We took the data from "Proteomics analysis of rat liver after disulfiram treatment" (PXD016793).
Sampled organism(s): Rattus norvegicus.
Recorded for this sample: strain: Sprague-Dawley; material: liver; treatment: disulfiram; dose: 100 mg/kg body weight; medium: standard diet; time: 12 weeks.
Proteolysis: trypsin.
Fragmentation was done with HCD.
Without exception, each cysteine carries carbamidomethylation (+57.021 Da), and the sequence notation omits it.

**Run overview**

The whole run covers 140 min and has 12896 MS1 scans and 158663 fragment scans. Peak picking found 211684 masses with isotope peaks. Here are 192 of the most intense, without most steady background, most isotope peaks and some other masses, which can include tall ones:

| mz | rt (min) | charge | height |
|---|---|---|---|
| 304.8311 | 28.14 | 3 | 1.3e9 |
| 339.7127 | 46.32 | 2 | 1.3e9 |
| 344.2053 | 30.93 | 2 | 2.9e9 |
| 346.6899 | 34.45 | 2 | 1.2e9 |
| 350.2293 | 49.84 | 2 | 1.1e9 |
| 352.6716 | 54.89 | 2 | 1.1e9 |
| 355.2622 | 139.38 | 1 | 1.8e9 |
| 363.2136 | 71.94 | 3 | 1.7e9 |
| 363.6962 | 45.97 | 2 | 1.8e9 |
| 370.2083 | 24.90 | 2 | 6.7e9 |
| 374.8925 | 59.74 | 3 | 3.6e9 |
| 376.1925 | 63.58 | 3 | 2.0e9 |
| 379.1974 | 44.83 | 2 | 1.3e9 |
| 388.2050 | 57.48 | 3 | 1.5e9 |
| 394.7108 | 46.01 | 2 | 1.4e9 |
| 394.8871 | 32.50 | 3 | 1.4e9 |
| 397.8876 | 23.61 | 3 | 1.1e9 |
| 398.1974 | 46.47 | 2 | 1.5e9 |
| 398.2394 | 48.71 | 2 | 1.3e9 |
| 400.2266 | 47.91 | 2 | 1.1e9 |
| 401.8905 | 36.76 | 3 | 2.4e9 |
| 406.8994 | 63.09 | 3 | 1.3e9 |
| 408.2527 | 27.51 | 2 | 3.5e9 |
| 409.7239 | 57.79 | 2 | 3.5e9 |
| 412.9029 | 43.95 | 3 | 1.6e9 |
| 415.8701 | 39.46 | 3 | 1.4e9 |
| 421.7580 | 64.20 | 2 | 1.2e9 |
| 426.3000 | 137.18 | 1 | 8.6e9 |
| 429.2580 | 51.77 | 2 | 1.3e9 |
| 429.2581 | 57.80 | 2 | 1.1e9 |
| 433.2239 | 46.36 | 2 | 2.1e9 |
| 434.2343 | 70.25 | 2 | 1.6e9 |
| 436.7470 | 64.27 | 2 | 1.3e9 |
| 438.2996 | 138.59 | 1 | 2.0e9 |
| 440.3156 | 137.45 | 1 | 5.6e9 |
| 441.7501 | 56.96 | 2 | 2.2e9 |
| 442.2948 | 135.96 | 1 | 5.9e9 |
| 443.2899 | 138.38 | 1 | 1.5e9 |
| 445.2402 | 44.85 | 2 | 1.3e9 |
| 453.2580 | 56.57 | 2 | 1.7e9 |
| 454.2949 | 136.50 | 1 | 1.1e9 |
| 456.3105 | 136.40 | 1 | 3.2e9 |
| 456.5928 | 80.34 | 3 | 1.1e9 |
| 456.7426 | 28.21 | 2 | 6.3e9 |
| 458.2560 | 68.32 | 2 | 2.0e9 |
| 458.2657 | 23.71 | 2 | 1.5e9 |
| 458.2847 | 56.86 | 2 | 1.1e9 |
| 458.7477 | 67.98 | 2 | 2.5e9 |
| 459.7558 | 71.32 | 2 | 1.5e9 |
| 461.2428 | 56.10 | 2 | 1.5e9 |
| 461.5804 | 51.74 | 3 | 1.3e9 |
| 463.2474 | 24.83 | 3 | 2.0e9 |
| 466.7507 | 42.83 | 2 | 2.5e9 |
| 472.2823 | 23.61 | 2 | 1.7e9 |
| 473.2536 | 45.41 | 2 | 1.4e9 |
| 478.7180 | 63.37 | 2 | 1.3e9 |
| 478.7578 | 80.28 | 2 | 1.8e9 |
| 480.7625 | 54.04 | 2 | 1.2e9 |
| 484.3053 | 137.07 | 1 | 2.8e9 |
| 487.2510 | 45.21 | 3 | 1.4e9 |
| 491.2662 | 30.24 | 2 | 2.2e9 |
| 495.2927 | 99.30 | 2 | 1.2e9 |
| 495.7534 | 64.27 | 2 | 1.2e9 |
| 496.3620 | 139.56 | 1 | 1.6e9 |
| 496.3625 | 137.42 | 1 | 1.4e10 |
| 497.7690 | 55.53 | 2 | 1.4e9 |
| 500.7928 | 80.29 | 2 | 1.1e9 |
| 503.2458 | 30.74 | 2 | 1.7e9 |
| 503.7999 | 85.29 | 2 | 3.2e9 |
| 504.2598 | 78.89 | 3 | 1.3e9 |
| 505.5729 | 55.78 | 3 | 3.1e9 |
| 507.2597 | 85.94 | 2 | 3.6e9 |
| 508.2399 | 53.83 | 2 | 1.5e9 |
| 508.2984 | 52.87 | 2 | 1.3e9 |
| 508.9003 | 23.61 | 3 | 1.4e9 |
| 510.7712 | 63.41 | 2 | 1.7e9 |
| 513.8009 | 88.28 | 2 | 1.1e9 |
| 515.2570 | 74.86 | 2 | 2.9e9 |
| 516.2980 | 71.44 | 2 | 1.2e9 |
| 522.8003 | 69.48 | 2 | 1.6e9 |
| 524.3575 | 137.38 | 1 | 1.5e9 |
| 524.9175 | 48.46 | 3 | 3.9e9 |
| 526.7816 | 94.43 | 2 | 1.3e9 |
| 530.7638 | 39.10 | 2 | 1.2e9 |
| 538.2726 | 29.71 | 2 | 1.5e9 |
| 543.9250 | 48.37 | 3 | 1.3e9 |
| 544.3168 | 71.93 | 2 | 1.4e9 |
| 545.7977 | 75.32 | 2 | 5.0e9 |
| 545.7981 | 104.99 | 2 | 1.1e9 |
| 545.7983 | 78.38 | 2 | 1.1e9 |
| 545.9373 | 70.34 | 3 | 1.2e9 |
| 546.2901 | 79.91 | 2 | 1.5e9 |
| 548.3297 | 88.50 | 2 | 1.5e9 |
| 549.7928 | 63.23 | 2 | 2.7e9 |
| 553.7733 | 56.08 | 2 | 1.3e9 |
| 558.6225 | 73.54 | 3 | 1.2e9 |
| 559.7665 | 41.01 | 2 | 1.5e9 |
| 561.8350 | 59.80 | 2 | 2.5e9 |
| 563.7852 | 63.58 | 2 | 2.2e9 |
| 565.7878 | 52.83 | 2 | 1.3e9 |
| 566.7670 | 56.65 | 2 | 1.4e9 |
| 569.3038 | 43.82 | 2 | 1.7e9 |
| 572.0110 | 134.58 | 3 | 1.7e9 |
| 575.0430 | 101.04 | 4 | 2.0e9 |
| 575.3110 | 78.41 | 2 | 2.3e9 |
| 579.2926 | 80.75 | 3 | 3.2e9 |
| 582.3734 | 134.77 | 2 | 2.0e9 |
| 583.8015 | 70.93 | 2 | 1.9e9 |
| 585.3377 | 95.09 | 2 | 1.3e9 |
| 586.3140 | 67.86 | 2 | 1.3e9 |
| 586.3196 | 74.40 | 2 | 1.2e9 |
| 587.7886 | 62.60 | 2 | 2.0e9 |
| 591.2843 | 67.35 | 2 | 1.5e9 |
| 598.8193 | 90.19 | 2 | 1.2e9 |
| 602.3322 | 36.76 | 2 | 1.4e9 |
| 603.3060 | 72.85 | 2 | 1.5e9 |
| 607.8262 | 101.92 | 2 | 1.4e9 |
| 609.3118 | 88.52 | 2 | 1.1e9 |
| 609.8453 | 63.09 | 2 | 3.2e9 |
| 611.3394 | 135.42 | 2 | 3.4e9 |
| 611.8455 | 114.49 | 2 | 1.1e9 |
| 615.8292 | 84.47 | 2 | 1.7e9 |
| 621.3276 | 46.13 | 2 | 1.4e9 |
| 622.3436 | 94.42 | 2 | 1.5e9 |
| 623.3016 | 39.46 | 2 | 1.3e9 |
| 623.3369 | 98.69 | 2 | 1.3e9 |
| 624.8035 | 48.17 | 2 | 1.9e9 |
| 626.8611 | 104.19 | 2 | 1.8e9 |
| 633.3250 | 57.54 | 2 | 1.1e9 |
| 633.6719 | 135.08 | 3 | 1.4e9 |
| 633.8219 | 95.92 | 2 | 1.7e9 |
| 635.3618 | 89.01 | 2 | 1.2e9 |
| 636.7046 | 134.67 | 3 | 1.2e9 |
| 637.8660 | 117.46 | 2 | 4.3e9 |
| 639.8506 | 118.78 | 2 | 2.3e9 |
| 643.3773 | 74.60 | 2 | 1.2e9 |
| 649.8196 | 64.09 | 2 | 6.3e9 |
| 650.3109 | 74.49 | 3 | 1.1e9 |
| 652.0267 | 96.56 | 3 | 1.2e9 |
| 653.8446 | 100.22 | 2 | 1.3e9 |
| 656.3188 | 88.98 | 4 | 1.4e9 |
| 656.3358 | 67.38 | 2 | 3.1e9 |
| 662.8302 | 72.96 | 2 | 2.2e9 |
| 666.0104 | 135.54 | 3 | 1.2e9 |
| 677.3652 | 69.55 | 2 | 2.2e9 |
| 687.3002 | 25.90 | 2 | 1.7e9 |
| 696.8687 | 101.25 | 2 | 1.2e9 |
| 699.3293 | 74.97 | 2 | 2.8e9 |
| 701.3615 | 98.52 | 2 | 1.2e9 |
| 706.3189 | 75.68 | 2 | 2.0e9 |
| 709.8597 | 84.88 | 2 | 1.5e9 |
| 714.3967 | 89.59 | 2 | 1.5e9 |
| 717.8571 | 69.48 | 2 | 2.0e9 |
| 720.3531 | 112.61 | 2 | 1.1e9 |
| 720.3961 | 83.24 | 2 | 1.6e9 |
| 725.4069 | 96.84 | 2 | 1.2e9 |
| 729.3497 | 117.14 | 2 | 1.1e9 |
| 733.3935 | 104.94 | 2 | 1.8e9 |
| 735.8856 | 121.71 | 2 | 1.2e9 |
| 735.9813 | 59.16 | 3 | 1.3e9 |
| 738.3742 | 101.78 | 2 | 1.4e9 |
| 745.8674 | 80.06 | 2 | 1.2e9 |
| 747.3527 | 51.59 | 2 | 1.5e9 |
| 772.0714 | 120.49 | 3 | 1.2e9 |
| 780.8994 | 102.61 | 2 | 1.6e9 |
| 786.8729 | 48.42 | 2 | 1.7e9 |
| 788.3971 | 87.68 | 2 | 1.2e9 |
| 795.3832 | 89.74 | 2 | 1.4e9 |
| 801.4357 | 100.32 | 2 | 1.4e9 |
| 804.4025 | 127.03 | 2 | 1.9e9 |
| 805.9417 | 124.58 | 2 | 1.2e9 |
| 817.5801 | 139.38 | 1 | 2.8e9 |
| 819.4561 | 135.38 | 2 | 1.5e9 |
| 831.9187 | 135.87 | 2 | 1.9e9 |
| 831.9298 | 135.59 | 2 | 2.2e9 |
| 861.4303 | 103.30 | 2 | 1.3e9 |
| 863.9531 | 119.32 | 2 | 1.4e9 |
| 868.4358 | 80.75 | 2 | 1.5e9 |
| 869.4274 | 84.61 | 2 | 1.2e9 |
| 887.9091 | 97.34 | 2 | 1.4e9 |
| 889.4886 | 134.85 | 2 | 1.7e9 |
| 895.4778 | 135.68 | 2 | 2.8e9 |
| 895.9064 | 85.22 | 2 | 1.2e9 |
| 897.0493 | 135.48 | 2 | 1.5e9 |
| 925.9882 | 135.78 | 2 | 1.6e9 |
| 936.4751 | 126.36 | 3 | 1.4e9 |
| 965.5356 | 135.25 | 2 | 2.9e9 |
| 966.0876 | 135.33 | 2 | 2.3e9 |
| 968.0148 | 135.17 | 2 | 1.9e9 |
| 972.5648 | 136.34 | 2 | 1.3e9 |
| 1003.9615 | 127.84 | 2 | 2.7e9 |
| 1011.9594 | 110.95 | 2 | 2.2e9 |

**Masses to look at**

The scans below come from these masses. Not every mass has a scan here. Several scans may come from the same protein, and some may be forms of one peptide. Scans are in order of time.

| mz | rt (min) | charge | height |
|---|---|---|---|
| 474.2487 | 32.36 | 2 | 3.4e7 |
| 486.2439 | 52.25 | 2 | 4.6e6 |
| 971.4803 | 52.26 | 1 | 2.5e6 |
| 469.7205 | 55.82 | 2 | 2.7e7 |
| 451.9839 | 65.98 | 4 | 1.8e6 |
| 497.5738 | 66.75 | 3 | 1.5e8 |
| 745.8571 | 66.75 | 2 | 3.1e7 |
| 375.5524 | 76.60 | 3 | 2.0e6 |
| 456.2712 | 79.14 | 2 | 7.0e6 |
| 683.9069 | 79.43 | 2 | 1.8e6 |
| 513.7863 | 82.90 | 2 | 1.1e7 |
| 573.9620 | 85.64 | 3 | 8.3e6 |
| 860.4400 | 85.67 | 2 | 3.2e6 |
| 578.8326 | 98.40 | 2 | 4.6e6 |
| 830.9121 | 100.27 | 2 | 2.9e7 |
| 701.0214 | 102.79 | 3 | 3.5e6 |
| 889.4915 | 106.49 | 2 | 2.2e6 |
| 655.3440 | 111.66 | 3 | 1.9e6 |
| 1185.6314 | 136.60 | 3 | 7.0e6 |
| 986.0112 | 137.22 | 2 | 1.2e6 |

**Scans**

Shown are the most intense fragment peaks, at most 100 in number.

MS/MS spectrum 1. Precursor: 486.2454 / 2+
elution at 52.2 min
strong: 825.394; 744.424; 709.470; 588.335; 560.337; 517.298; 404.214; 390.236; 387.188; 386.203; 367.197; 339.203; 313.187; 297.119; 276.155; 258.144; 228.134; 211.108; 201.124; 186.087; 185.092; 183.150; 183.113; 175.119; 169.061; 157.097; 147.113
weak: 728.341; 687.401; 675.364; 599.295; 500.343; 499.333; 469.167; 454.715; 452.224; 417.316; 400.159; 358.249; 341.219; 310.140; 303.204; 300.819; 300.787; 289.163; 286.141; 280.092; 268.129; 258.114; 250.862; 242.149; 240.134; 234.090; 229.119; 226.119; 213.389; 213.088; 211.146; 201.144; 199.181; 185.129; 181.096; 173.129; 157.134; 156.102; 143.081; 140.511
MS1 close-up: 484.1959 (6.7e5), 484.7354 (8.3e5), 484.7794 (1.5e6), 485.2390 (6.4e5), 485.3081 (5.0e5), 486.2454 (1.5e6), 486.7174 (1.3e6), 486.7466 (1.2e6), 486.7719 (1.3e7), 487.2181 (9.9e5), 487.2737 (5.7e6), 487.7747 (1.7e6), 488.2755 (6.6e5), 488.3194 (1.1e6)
Assigned peaks: [(147.113, "y1"), (390.236, "y4"), (297.119, "b3"), (169.061, "b2"), (560.337, "y6"), (675.364, "y7"), (303.204, "y3"), (469.167, "b5"), (280.092, "b3-NH3")]
First choice: [-17.0265]-QGQDGLSGVK (0.90)
Source protein: Endoplasmic reticulum resident protein 29 (Erp29, P52555)

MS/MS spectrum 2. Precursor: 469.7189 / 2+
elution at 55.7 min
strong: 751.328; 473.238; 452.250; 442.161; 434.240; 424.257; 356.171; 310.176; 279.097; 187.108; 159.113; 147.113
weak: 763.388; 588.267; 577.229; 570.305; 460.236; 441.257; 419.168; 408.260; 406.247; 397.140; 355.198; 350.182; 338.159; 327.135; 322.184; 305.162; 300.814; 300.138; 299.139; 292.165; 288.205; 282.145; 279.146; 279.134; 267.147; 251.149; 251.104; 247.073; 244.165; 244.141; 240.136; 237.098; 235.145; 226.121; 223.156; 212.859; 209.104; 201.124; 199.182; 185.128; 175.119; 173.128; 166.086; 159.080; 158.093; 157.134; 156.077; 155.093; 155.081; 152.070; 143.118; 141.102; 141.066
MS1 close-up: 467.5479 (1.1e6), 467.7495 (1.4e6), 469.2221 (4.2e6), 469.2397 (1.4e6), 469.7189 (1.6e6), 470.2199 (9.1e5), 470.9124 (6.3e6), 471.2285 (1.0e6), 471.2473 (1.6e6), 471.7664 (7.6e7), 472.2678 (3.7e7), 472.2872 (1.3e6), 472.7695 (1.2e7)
Assigned peaks: [(159.113, "a2"), (751.328, "y5"), (310.176, "y2"), (147.113, "y1"), (279.097, "int(YD)"), (442.161, "int(YDY)"), (473.238, "y3"), (187.108, "b2"), (588.267, "y4"), (299.139, "int(YY-CO)"), (251.104, "int(YD-CO)"), (292.165, "y2-H2O"), (327.135, "int(YY)")]
First choice: SVYDYYK via the M+1 peak (0.98)
Source protein: 2-Hydroxyacid oxidase 1 (Hao1, B0BNF9)

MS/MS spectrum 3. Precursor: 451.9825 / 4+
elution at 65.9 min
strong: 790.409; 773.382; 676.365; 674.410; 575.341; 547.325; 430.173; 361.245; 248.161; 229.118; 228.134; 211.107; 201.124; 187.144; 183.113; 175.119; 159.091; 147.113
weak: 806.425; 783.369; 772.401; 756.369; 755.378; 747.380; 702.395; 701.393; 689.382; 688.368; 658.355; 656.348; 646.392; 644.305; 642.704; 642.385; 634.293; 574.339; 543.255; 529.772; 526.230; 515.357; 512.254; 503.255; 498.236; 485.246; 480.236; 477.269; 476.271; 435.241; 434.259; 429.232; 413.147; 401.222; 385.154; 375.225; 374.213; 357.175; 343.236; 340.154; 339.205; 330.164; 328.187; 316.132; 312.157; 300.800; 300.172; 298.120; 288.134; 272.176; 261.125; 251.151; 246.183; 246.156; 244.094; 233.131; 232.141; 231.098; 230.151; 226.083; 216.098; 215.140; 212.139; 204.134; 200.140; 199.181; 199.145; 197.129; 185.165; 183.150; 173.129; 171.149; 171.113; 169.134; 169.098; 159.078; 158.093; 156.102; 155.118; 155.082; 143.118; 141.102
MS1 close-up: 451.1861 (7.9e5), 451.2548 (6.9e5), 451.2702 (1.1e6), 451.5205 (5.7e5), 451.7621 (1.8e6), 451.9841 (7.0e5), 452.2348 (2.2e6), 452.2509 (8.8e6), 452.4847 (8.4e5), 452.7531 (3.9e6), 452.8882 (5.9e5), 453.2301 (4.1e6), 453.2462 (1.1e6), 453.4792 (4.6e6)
Assigned peaks: [(175.119, "y1"), (503.255, "y4"), (634.293, "y5"), (480.236, "b9^2"), (374.213, "y3"), (529.772, "b10^2"), (246.156, "y2"), (747.380, "y6"), (485.246, "y4-H2O"), (158.093, "y1-NH3"), (155.082, "b2")]
First choice: GPDGRPLHEVIMEQAR (0.90)
Source protein: Complex I intermediate-associated protein 30, mitochondrial (Ndufaf1, A6HPG9)
Further peaks fit a co-eluting peptide: INEWLTK, 2+, precursor 452.25. Ions: y1 147.113, b2 228.134, y2 248.161, b3 357.175, y3 361.245, b4 543.255, y4 547.325, y5 676.365, y6 790.409

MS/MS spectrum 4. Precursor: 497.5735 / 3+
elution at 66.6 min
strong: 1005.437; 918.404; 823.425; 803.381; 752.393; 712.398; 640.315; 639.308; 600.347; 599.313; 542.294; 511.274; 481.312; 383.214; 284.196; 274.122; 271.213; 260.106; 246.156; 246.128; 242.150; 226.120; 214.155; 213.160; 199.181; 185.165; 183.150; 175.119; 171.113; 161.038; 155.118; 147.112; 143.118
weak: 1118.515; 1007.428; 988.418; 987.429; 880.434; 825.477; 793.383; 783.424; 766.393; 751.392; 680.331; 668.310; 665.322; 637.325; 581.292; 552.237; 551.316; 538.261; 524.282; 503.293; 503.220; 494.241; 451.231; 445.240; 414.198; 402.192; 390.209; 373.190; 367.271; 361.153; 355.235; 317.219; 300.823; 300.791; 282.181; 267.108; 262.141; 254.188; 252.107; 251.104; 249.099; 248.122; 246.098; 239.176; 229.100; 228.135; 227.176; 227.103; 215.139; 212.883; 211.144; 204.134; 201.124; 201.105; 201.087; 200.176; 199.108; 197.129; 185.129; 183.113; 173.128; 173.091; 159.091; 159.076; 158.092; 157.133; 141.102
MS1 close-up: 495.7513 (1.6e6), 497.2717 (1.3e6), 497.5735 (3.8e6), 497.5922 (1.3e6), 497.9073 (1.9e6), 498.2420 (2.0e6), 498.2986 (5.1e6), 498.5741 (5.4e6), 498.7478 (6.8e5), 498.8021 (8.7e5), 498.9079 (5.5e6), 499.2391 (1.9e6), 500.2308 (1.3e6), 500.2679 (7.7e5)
Assigned peaks: [(1005.437, "y8"), (185.165, "a2"), (175.119, "y1"), (640.315, "y5"), (803.381, "y6"), (511.274, "y4"), (213.160, "b2"), (246.156, "y2"), (383.214, "y3"), (918.404, "y7"), (503.220, "y8^2"), (373.190, "b3"), (1118.515, "y9"), (988.418, "y8-NH3"), (361.153, "int(CIS)"), (158.092, "y1-NH3"), (987.429, "y8-H2O"), (494.241, "y4-NH3"), (402.192, "y6^2")]
First choice: LVCISDYEQHAR (0.99)
Source protein: 2-Hydroxyacid oxidase 1 (Hao1, B0BNF9)
Further peaks fit a co-eluting peptide: AVILGPPGSGK, 2+, precursor 498.30. Ions: y1 147.112, b2 171.113, y2 204.134, b3 284.196, y5 445.240, y6 542.294, y7 599.313, y8 712.398, y9 825.477

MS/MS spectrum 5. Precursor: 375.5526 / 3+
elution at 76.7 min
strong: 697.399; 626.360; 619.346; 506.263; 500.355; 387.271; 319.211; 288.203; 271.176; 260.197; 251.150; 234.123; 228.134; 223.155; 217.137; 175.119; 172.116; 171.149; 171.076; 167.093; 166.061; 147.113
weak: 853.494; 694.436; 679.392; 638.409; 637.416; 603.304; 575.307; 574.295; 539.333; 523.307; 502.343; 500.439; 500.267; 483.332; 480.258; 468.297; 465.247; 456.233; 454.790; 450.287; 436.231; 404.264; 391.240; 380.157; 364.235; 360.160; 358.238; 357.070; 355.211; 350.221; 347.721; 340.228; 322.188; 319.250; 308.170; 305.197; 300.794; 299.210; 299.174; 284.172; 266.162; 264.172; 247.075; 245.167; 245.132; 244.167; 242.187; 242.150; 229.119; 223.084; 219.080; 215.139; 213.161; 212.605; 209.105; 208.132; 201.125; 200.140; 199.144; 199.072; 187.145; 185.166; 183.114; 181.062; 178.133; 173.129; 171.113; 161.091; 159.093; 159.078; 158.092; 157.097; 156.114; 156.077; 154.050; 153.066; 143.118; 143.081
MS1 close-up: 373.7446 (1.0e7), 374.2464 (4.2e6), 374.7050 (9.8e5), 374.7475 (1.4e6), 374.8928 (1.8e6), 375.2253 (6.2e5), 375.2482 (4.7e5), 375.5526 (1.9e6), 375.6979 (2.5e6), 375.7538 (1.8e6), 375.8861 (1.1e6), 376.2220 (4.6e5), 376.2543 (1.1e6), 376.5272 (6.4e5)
Assigned peaks: nothing assigned
First choice: no peptide assigned
Several fragments fit a peptide of similar m/z: VVAGVASALAHK, 3+, precursor 374.89. Ions: y1 147.113, b2 199.144, y2 284.172, y3 355.211, y4 468.297, y5 539.333, y6 626.360, y7 697.399, y9 853.494

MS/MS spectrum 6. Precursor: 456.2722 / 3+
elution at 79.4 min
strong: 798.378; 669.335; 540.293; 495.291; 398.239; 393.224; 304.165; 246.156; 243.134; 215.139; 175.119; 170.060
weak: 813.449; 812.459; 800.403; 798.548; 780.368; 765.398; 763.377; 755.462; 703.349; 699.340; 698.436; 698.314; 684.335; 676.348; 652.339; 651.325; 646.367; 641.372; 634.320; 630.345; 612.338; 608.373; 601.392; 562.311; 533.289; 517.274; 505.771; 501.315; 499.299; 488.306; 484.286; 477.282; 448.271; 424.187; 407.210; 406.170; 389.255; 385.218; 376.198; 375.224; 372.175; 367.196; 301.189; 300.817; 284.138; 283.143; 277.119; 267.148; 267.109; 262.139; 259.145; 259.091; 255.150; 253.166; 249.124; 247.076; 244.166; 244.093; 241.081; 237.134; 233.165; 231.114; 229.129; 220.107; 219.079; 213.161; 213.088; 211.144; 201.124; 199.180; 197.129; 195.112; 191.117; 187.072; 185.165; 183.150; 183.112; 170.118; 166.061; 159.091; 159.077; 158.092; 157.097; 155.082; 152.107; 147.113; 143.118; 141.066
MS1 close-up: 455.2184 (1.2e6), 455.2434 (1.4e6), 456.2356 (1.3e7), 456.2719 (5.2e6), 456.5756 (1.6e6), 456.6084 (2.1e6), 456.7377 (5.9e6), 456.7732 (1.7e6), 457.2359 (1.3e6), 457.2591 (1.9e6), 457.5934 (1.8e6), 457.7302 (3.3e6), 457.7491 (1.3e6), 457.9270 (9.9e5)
Assigned peaks: [(147.113, "y1"), (652.339, "b6-NH3"), (375.224, "y3"), (262.139, "y2"), (488.306, "y4"), (755.462, "y7"), (484.286, "b4"), (385.218, "b3"), (612.338, "b5"), (698.436, "y6"), (601.392, "y5"), (253.166, "b2-NH3")]
First choice: IRDVQGPLILDK (0.90)
Source protein: Complex I intermediate-associated protein 30, mitochondrial (Ndufaf1, A6HPG9)

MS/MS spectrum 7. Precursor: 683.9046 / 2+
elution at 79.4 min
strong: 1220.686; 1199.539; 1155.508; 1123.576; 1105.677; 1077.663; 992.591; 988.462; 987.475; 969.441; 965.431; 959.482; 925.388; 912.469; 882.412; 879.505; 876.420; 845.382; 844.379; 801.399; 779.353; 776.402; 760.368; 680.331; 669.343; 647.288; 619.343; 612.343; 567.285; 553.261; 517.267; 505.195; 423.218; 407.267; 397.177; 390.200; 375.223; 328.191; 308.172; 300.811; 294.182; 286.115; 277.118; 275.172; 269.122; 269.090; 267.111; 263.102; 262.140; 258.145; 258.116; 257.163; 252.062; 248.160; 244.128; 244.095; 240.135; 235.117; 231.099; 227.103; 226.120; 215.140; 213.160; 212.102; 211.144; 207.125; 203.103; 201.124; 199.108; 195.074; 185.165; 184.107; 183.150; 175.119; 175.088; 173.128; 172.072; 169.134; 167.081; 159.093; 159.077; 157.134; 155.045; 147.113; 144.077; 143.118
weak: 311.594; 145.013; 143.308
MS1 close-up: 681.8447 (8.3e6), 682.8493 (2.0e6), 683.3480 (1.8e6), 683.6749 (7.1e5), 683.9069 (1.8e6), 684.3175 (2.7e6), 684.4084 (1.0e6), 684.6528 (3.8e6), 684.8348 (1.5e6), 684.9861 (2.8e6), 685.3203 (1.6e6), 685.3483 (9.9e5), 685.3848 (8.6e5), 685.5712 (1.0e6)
Assigned peaks: [(147.113, "y1"), (879.505, "b8"), (262.140, "y2"), (992.591, "b9"), (1220.686, "b11"), (375.223, "y3"), (1105.677, "b10"), (244.128, "y2-H2O"), (612.343, "b5")]
First choice: IRDVQGPLILDK (0.50)
Source protein: Complex I intermediate-associated protein 30, mitochondrial (Ndufaf1, A6HPG9), if the peptide is right
Further peaks fit a co-eluting peptide: NGNPNGQGLPHWPEYDQK, 3+, precursor 684.32. Ions: b2 172.072, y2 275.172, b3 286.115, y3 390.200, y4 553.261, y6 779.353, y7 965.431

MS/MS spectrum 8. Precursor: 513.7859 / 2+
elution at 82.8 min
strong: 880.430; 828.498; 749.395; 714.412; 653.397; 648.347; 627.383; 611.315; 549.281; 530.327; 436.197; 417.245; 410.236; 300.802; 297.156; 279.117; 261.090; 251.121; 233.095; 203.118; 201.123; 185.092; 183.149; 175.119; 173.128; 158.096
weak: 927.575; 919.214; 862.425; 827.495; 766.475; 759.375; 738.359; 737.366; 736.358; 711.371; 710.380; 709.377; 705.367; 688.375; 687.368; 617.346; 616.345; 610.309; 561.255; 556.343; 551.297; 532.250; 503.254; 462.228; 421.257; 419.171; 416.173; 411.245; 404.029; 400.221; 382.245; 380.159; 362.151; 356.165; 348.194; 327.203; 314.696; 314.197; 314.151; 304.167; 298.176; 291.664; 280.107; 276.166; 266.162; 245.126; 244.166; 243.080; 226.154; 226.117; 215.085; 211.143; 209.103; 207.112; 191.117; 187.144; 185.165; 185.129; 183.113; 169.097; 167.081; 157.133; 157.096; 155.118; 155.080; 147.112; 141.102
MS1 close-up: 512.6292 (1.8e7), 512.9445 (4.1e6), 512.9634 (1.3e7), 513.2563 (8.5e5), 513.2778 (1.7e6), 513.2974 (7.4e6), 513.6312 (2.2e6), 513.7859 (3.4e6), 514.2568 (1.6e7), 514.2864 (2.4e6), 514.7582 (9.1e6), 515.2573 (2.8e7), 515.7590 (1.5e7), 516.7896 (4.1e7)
Assigned peaks: [(653.397, "y6"), (233.095, "a2"), (261.090, "b2"), (244.166, "y2"), (147.112, "y1"), (327.203, "y6^2"), (243.080, "b2-H2O"), (556.343, "y5"), (766.475, "y7"), (226.154, "y2-H2O"), (356.165, "b3-H2O")]
First choice: EMIPAQLPK (0.90)
Source protein: 2-hydroxyacyl-CoA lyase 2 (Ilvbl, A6K931)
Further peaks fit a co-eluting peptide: KHNMVVISPILER, 3+, precursor 512.63. Ions: y1 175.119, b2 266.162, y3 417.245, y4 530.327, b5 610.309, y5 627.383, b6 709.377, y6 714.412, y7 827.495

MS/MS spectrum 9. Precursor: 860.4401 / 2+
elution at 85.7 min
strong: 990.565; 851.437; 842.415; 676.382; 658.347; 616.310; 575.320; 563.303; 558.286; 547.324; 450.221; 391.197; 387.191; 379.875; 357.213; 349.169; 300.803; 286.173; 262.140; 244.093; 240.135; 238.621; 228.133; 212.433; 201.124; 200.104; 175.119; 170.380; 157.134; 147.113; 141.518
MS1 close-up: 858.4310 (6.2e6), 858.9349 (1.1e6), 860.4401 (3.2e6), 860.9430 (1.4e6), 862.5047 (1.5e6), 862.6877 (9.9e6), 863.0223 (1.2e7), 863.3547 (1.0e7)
Assigned peaks: [(450.221, "y4"), (147.113, "y1"), (563.303, "y5"), (851.437, "prec-H2O^2"), (357.213, "int(LDK)"), (240.135, "b2-H2O"), (349.169, "y3"), (387.191, "b3"), (990.565, "y8"), (658.347, "y11-H2O^2"), (676.382, "y6"), (262.140, "y2")]
First choice: EKEDLDKWILTSDK (0.99)
Source protein: Complex I intermediate-associated protein 30, mitochondrial (Ndufaf1, A6HPG9)

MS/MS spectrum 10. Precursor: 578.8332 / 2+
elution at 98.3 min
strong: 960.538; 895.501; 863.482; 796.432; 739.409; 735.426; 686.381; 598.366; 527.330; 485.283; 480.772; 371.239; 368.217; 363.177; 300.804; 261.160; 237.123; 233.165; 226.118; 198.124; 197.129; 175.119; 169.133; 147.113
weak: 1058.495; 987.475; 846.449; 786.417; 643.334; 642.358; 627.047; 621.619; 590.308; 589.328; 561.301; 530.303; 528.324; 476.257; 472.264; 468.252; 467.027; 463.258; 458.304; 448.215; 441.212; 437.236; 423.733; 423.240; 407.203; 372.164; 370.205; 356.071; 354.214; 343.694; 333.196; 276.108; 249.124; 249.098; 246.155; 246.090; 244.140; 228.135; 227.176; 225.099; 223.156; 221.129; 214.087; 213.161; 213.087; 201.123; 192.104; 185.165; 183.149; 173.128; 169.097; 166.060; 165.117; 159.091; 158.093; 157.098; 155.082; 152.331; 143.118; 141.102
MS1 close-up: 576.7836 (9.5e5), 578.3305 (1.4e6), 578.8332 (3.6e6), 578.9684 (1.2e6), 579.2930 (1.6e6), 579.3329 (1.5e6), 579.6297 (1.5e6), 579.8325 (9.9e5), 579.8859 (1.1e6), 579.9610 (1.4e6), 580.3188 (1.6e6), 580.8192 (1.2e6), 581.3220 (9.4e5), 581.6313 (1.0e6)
Assigned peaks: [(960.538, "y8"), (169.133, "a2"), (735.426, "y6"), (480.772, "y8^2"), (226.118, "int(PQ)"), (175.119, "y1"), (598.366, "y5"), (485.283, "y4"), (197.129, "b2"), (371.239, "y3"), (368.217, "y6^2"), (363.177, "int(PQH)"), (863.482, "y7"), (198.124, "int(PQ-CO)"), (786.417, "b7"), (354.214, "y3-NH3"), (158.093, "y1-NH3"), (590.308, "int(PQHLN)"), (472.264, "y8-NH3^2"), (423.733, "y7-NH3^2"), (846.449, "y7-NH3"), (530.303, "y9^2"), (228.135, "int(LN)"), (468.252, "y4-NH3")]
First choice: PVPQHLNPVR (0.99)
Source protein: 2-hydroxyacyl-CoA lyase 2 (Ilvbl, A6K931)

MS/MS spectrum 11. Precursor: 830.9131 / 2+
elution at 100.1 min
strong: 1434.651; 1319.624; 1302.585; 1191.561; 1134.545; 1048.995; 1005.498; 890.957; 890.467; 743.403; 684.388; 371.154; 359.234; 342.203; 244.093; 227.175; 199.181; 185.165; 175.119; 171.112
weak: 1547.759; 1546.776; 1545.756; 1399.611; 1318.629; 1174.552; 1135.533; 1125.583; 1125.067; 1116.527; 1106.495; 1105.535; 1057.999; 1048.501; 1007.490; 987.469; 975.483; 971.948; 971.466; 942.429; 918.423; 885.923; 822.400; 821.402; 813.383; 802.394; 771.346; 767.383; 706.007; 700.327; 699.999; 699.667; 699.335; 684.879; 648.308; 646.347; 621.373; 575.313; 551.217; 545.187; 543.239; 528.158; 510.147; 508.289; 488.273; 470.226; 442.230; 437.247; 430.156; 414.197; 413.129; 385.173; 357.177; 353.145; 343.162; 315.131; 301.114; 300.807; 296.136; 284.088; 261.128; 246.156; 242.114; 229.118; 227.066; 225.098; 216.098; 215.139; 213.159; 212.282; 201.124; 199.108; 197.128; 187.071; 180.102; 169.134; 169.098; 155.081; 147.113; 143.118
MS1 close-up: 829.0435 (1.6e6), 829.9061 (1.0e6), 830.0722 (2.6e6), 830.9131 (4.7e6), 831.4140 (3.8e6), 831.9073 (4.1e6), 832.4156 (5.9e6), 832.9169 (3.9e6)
Assigned peaks: [(743.403, "y7"), (890.467, "y8"), (1191.561, "y11"), (199.181, "a2"), (1434.651, "y13"), (1005.498, "y9"), (227.175, "b2"), (244.093, "int(DQ)"), (175.119, "y1"), (1134.545, "y10"), (1319.624, "y12"), (359.234, "y3"), (1302.585, "b12"), (342.203, "b3"), (301.114, "int(DQG)"), (575.313, "y5"), (646.347, "y6"), (430.156, "int(DQGE)"), (357.177, "int(LDQ)"), (246.156, "y2"), (216.098, "int(DQ-CO)"), (229.118, "int(LD)"), (771.346, "b7"), (1174.552, "y11-NH3"), (918.423, "b8"), (414.197, "int(LDQG)"), (1116.527, "y10-H2O"), (201.124, "int(LD-CO)"), (385.173, "int(PASE)"), (169.098, "int(PA)"), (315.131, "int(QGE)"), (822.400, "prec-NH3^2"), (187.071, "int(GE)")]
First choice: ILDQGEDFPASELAR (0.99)
Source protein: Endoplasmic reticulum resident protein 29 (Erp29, P52555)

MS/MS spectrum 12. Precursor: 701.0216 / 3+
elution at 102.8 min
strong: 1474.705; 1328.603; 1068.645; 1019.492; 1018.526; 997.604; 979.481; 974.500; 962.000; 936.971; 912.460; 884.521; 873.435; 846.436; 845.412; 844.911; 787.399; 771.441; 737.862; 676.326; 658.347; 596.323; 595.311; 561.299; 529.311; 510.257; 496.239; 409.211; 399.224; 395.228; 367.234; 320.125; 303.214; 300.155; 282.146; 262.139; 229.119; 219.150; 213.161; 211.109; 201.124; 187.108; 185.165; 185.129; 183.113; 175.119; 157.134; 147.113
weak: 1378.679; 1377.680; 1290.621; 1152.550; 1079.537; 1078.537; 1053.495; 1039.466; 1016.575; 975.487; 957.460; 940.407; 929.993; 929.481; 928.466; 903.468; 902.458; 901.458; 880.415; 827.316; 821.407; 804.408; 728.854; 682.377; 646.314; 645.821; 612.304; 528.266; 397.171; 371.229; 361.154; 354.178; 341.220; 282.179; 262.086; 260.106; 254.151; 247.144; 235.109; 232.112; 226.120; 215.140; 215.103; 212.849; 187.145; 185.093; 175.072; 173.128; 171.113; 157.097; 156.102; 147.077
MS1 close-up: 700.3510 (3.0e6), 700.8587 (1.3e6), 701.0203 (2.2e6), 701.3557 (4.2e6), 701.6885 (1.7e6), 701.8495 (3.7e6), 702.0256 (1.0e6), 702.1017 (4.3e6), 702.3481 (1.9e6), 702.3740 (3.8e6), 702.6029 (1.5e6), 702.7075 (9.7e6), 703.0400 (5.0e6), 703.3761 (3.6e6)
Assigned peaks: [(201.124, "a2"), (737.862, "y13^2"), (300.155, "b3"), (229.119, "b2"), (787.399, "y14^2"), (845.412, "y15^2+i"), (147.113, "y1"), (936.971, "y17^2"), (282.146, "b3-H2O"), (496.239, "y4"), (844.911, "y15^2"), (262.139, "y2"), (187.108, "int(VS)"), (1474.705, "y13"), (157.134, "int(AL-CO)"), (510.257, "b5-H2O"), (409.211, "y3"), (185.129, "int(AL)"), (395.228, "b4-H2O"), (399.224, "int(VALD)"), (211.109, "b2-H2O"), (595.311, "y5"), (1079.537, "y9+i"), (1290.621, "y11"), (645.821, "y11^2"), (185.093, "int(PS)"), (821.407, "y7"), (1078.537, "y9"), (928.466, "y17-NH3^2"), (728.854, "y13-H2O^2"), (528.266, "b5"), (1378.679, "b13+i"), (1377.680, "b13"), (171.113, "int(VA)"), (215.103, "int(DV)"), (157.097, "int(PS-CO)"), (397.171, "int(PSPD)"), (235.109, "int(SF)"), (901.458, "y16^2")]
First choice: EVALDVPSPDRTPEVSFDK (0.99)
Source protein: Complex I intermediate-associated protein 30, mitochondrial (Ndufaf1, A6HPG9)

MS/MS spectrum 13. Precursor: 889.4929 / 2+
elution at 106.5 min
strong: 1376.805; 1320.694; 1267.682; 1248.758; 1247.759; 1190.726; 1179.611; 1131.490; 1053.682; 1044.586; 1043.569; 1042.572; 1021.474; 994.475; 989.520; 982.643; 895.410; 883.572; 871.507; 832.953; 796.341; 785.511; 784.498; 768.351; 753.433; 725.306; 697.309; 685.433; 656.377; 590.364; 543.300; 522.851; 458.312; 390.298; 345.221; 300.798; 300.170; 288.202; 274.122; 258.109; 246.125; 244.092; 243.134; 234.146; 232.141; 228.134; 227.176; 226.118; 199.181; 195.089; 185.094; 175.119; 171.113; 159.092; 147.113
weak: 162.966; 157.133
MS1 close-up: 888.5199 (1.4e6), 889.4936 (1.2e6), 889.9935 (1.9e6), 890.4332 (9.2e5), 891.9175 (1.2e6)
Assigned peaks: [(1053.682, "y10"), (883.572, "y8"), (982.643, "y9"), (784.498, "y7"), (175.119, "y1"), (796.341, "b7"), (274.122, "b2"), (895.410, "b8"), (1248.758, "y12+i"), (232.141, "y2"), (1247.759, "y12"), (725.306, "b6"), (685.433, "y6"), (1190.726, "y11"), (458.312, "y4"), (1376.805, "y13"), (697.309, "a6"), (227.176, "int(IL)"), (345.221, "y3"), (994.475, "b9"), (258.109, "int(QE)"), (1320.694, "b12"), (768.351, "a7"), (246.125, "a2"), (199.181, "int(IL-CO)"), (832.953, "y15^2"), (171.113, "int(AV)"), (228.134, "int(NI)"), (195.089, "int(GH)")]
First choice: LCQEGHAVVVNILIGR (0.99)
Source protein: 2-hydroxyacyl-CoA lyase 2 (Ilvbl, A6K931)

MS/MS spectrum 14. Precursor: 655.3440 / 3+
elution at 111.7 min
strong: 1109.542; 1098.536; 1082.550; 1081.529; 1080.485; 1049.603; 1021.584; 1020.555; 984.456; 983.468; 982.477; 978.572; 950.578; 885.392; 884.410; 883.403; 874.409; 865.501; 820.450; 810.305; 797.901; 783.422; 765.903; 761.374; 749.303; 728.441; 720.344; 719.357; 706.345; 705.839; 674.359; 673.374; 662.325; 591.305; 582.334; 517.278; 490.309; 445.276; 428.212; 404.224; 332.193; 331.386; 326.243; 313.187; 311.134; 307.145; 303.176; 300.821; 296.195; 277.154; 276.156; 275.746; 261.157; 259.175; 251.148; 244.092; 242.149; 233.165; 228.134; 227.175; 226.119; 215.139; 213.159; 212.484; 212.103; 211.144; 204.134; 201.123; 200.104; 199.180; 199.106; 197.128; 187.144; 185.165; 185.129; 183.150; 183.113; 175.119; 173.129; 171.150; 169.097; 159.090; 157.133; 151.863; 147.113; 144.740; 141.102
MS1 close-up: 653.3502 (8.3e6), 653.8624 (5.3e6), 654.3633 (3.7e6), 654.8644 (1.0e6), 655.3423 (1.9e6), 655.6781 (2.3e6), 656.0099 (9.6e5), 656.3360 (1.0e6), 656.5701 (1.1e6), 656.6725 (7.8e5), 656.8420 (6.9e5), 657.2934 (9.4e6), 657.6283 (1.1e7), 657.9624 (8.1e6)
Assigned peaks: [(242.149, "b3"), (147.113, "y1"), (517.278, "y4"), (1020.555, "y8"), (797.901, "y13^2"), (673.374, "y5"), (706.345, "y11^2+i"), (820.450, "y6"), (765.903, "y13-CH4SO^2"), (307.145, "y2"), (705.839, "y11^2")]
First choice: GALQAIDQM[+15.9949]SLFRPLCK (0.99)
Source protein: 2-hydroxyacyl-CoA lyase 2 (Ilvbl, A6K931)

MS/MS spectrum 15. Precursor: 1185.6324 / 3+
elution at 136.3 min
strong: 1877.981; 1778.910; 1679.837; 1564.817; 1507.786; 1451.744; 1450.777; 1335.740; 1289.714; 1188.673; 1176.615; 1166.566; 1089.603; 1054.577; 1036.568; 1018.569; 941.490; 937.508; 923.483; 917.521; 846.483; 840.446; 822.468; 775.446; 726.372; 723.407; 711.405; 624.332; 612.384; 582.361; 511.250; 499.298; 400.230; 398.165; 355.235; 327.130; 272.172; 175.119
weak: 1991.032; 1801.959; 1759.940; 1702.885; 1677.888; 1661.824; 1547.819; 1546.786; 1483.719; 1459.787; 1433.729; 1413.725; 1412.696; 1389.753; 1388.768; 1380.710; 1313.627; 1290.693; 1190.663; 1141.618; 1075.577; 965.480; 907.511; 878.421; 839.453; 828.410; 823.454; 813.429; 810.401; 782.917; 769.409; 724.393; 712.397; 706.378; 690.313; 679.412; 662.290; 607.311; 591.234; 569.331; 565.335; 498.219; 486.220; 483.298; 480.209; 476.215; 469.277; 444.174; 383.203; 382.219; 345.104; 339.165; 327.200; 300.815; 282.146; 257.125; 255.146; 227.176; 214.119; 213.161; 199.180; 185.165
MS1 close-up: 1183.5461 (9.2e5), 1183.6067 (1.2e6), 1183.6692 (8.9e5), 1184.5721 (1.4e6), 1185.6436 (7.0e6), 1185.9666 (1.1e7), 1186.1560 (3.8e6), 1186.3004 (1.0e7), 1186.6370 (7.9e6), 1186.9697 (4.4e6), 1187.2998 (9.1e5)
Assigned peaks: [(1089.603, "y10"), (400.230, "y3"), (272.172, "y2"), (1018.569, "y9"), (1679.837, "y16"), (846.483, "y7"), (1036.568, "b9-H2O"), (612.384, "y5"), (1564.817, "b14"), (1188.673, "y11"), (775.446, "y6"), (1054.577, "b9"), (1778.910, "y17"), (917.521, "y8"), (499.298, "y4"), (923.483, "b8-H2O"), (1451.744, "b13"), (941.490, "b8"), (1335.740, "y12"), (582.361, "b5"), (624.332, "int(PDNALL)"), (175.119, "y1"), (1507.786, "y14"), (398.165, "int(PDNA)"), (511.250, "int(PDNAL)"), (1877.981, "y18"), (840.446, "b7"), (327.130, "int(PDN)"), (711.405, "b6"), (1450.777, "y13"), (355.235, "b3"), (382.219, "y3-H2O"), (483.298, "b4"), (257.125, "int(QQ)"), (383.203, "y3-NH3"), (227.176, "b2"), (255.146, "y2-NH3"), (1677.888, "b15"), (1413.725, "y27-H2O^2"), (1661.824, "y16-H2O"), (565.335, "b5-NH3"), (486.220, "int(QVEE)"), (469.277, "int(LQQV)"), (213.161, "int(LV)"), (782.917, "y15^2"), (1433.729, "b13-H2O"), (199.180, "a2"), (185.165, "int(LV-CO)"), (345.104, "int(DGGD)"), (1759.940, "b16-NH3"), (1380.710, "b12")]
First choice: LLQQVEETLPDNALLVVDGGDFVATAAYLVQPR (0.99)
Source protein: 2-hydroxyacyl-CoA lyase 2 (Ilvbl, A6K931)

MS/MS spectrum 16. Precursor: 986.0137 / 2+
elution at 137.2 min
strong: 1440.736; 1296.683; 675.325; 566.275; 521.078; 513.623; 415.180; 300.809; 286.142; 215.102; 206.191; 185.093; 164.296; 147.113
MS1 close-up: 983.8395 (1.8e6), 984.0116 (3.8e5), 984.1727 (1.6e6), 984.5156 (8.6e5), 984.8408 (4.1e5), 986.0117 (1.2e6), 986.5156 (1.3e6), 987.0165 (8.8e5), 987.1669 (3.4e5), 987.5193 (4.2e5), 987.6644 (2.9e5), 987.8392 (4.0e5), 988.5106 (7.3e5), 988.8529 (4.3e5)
Assigned peaks: [(215.102, "b2"), (1296.683, "y11"), (286.142, "b3"), (675.325, "b6"), (415.180, "b4"), (147.113, "y1")]
First choice: DVAEFLYQVLIDSM[+15.9949]ALK (0.90)
Source protein: Signal recognition particle receptor subunit beta (Q7TP24)

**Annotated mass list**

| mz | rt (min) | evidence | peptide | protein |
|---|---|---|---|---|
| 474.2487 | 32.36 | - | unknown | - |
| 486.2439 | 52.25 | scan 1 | [-17.0265]-QGQDGLSGVK | Erp29 |
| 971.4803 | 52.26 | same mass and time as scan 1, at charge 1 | [-17.0265]-QGQDGLSGVK | Erp29 |
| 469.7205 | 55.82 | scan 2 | SVYDYYK via the M+1 peak | Hao1 |
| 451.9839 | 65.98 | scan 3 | GPDGRPLHEVIMEQAR | Ndufaf1 |
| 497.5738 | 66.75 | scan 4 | LVCISDYEQHAR | Hao1 |
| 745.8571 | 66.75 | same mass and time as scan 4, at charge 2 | LVCISDYEQHAR | Hao1 |
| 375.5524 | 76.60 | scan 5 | unknown | - |
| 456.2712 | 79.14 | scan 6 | IRDVQGPLILDK | Ndufaf1 |
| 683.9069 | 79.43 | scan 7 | IRDVQGPLILDK (only a guess) | Ndufaf1, if the peptide is right |
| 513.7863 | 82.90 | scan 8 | EMIPAQLPK | Ilvbl |
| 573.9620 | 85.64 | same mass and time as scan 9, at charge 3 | EKEDLDKWILTSDK | Ndufaf1 |
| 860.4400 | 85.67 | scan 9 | EKEDLDKWILTSDK | Ndufaf1 |
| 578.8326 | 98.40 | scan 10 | PVPQHLNPVR | Ilvbl |
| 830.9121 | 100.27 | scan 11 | ILDQGEDFPASELAR | Erp29 |
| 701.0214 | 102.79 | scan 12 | EVALDVPSPDRTPEVSFDK | Ndufaf1 |
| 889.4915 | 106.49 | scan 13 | LCQEGHAVVVNILIGR | Ilvbl |
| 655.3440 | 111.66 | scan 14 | GALQAIDQM[+15.9949]SLFRPLCK | Ilvbl |
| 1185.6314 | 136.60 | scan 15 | LLQQVEETLPDNALLVVDGGDFVATAAYLVQPR | Ilvbl |
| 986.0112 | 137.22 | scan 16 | DVAEFLYQVLIDSM[+15.9949]ALK | Signal recognition particle receptor subunit beta (Q7TP24) |

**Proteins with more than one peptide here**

- Scans 1 and 11: 2 peptides of Endoplasmic reticulum resident protein 29 (Erp29, P52555). These scans cover residues 183-192 and 209-223 of its 260 residues.
- Scans 2 and 4: 2 peptides of 2-Hydroxyacid oxidase 1 (Hao1, B0BNF9). These scans cover residues 5-16 and 22-28 of its 370 residues.
- Scans 3, 6, 9 and 12: 4 peptides of Complex I intermediate-associated protein 30, mitochondrial (Ndufaf1, A6HPG9). These scans cover residues 67-85, 108-123, 130-143 and 268-279 of its 328 residues. Scan 7 may belong here too.
- Scans 8, 10, 13, 14 and 15: 5 peptides of 2-hydroxyacyl-CoA lyase 2 (Ilvbl, A6K931). These scans cover residues 198-214, 262-270, 480-522 and 647-662 of its 672 residues.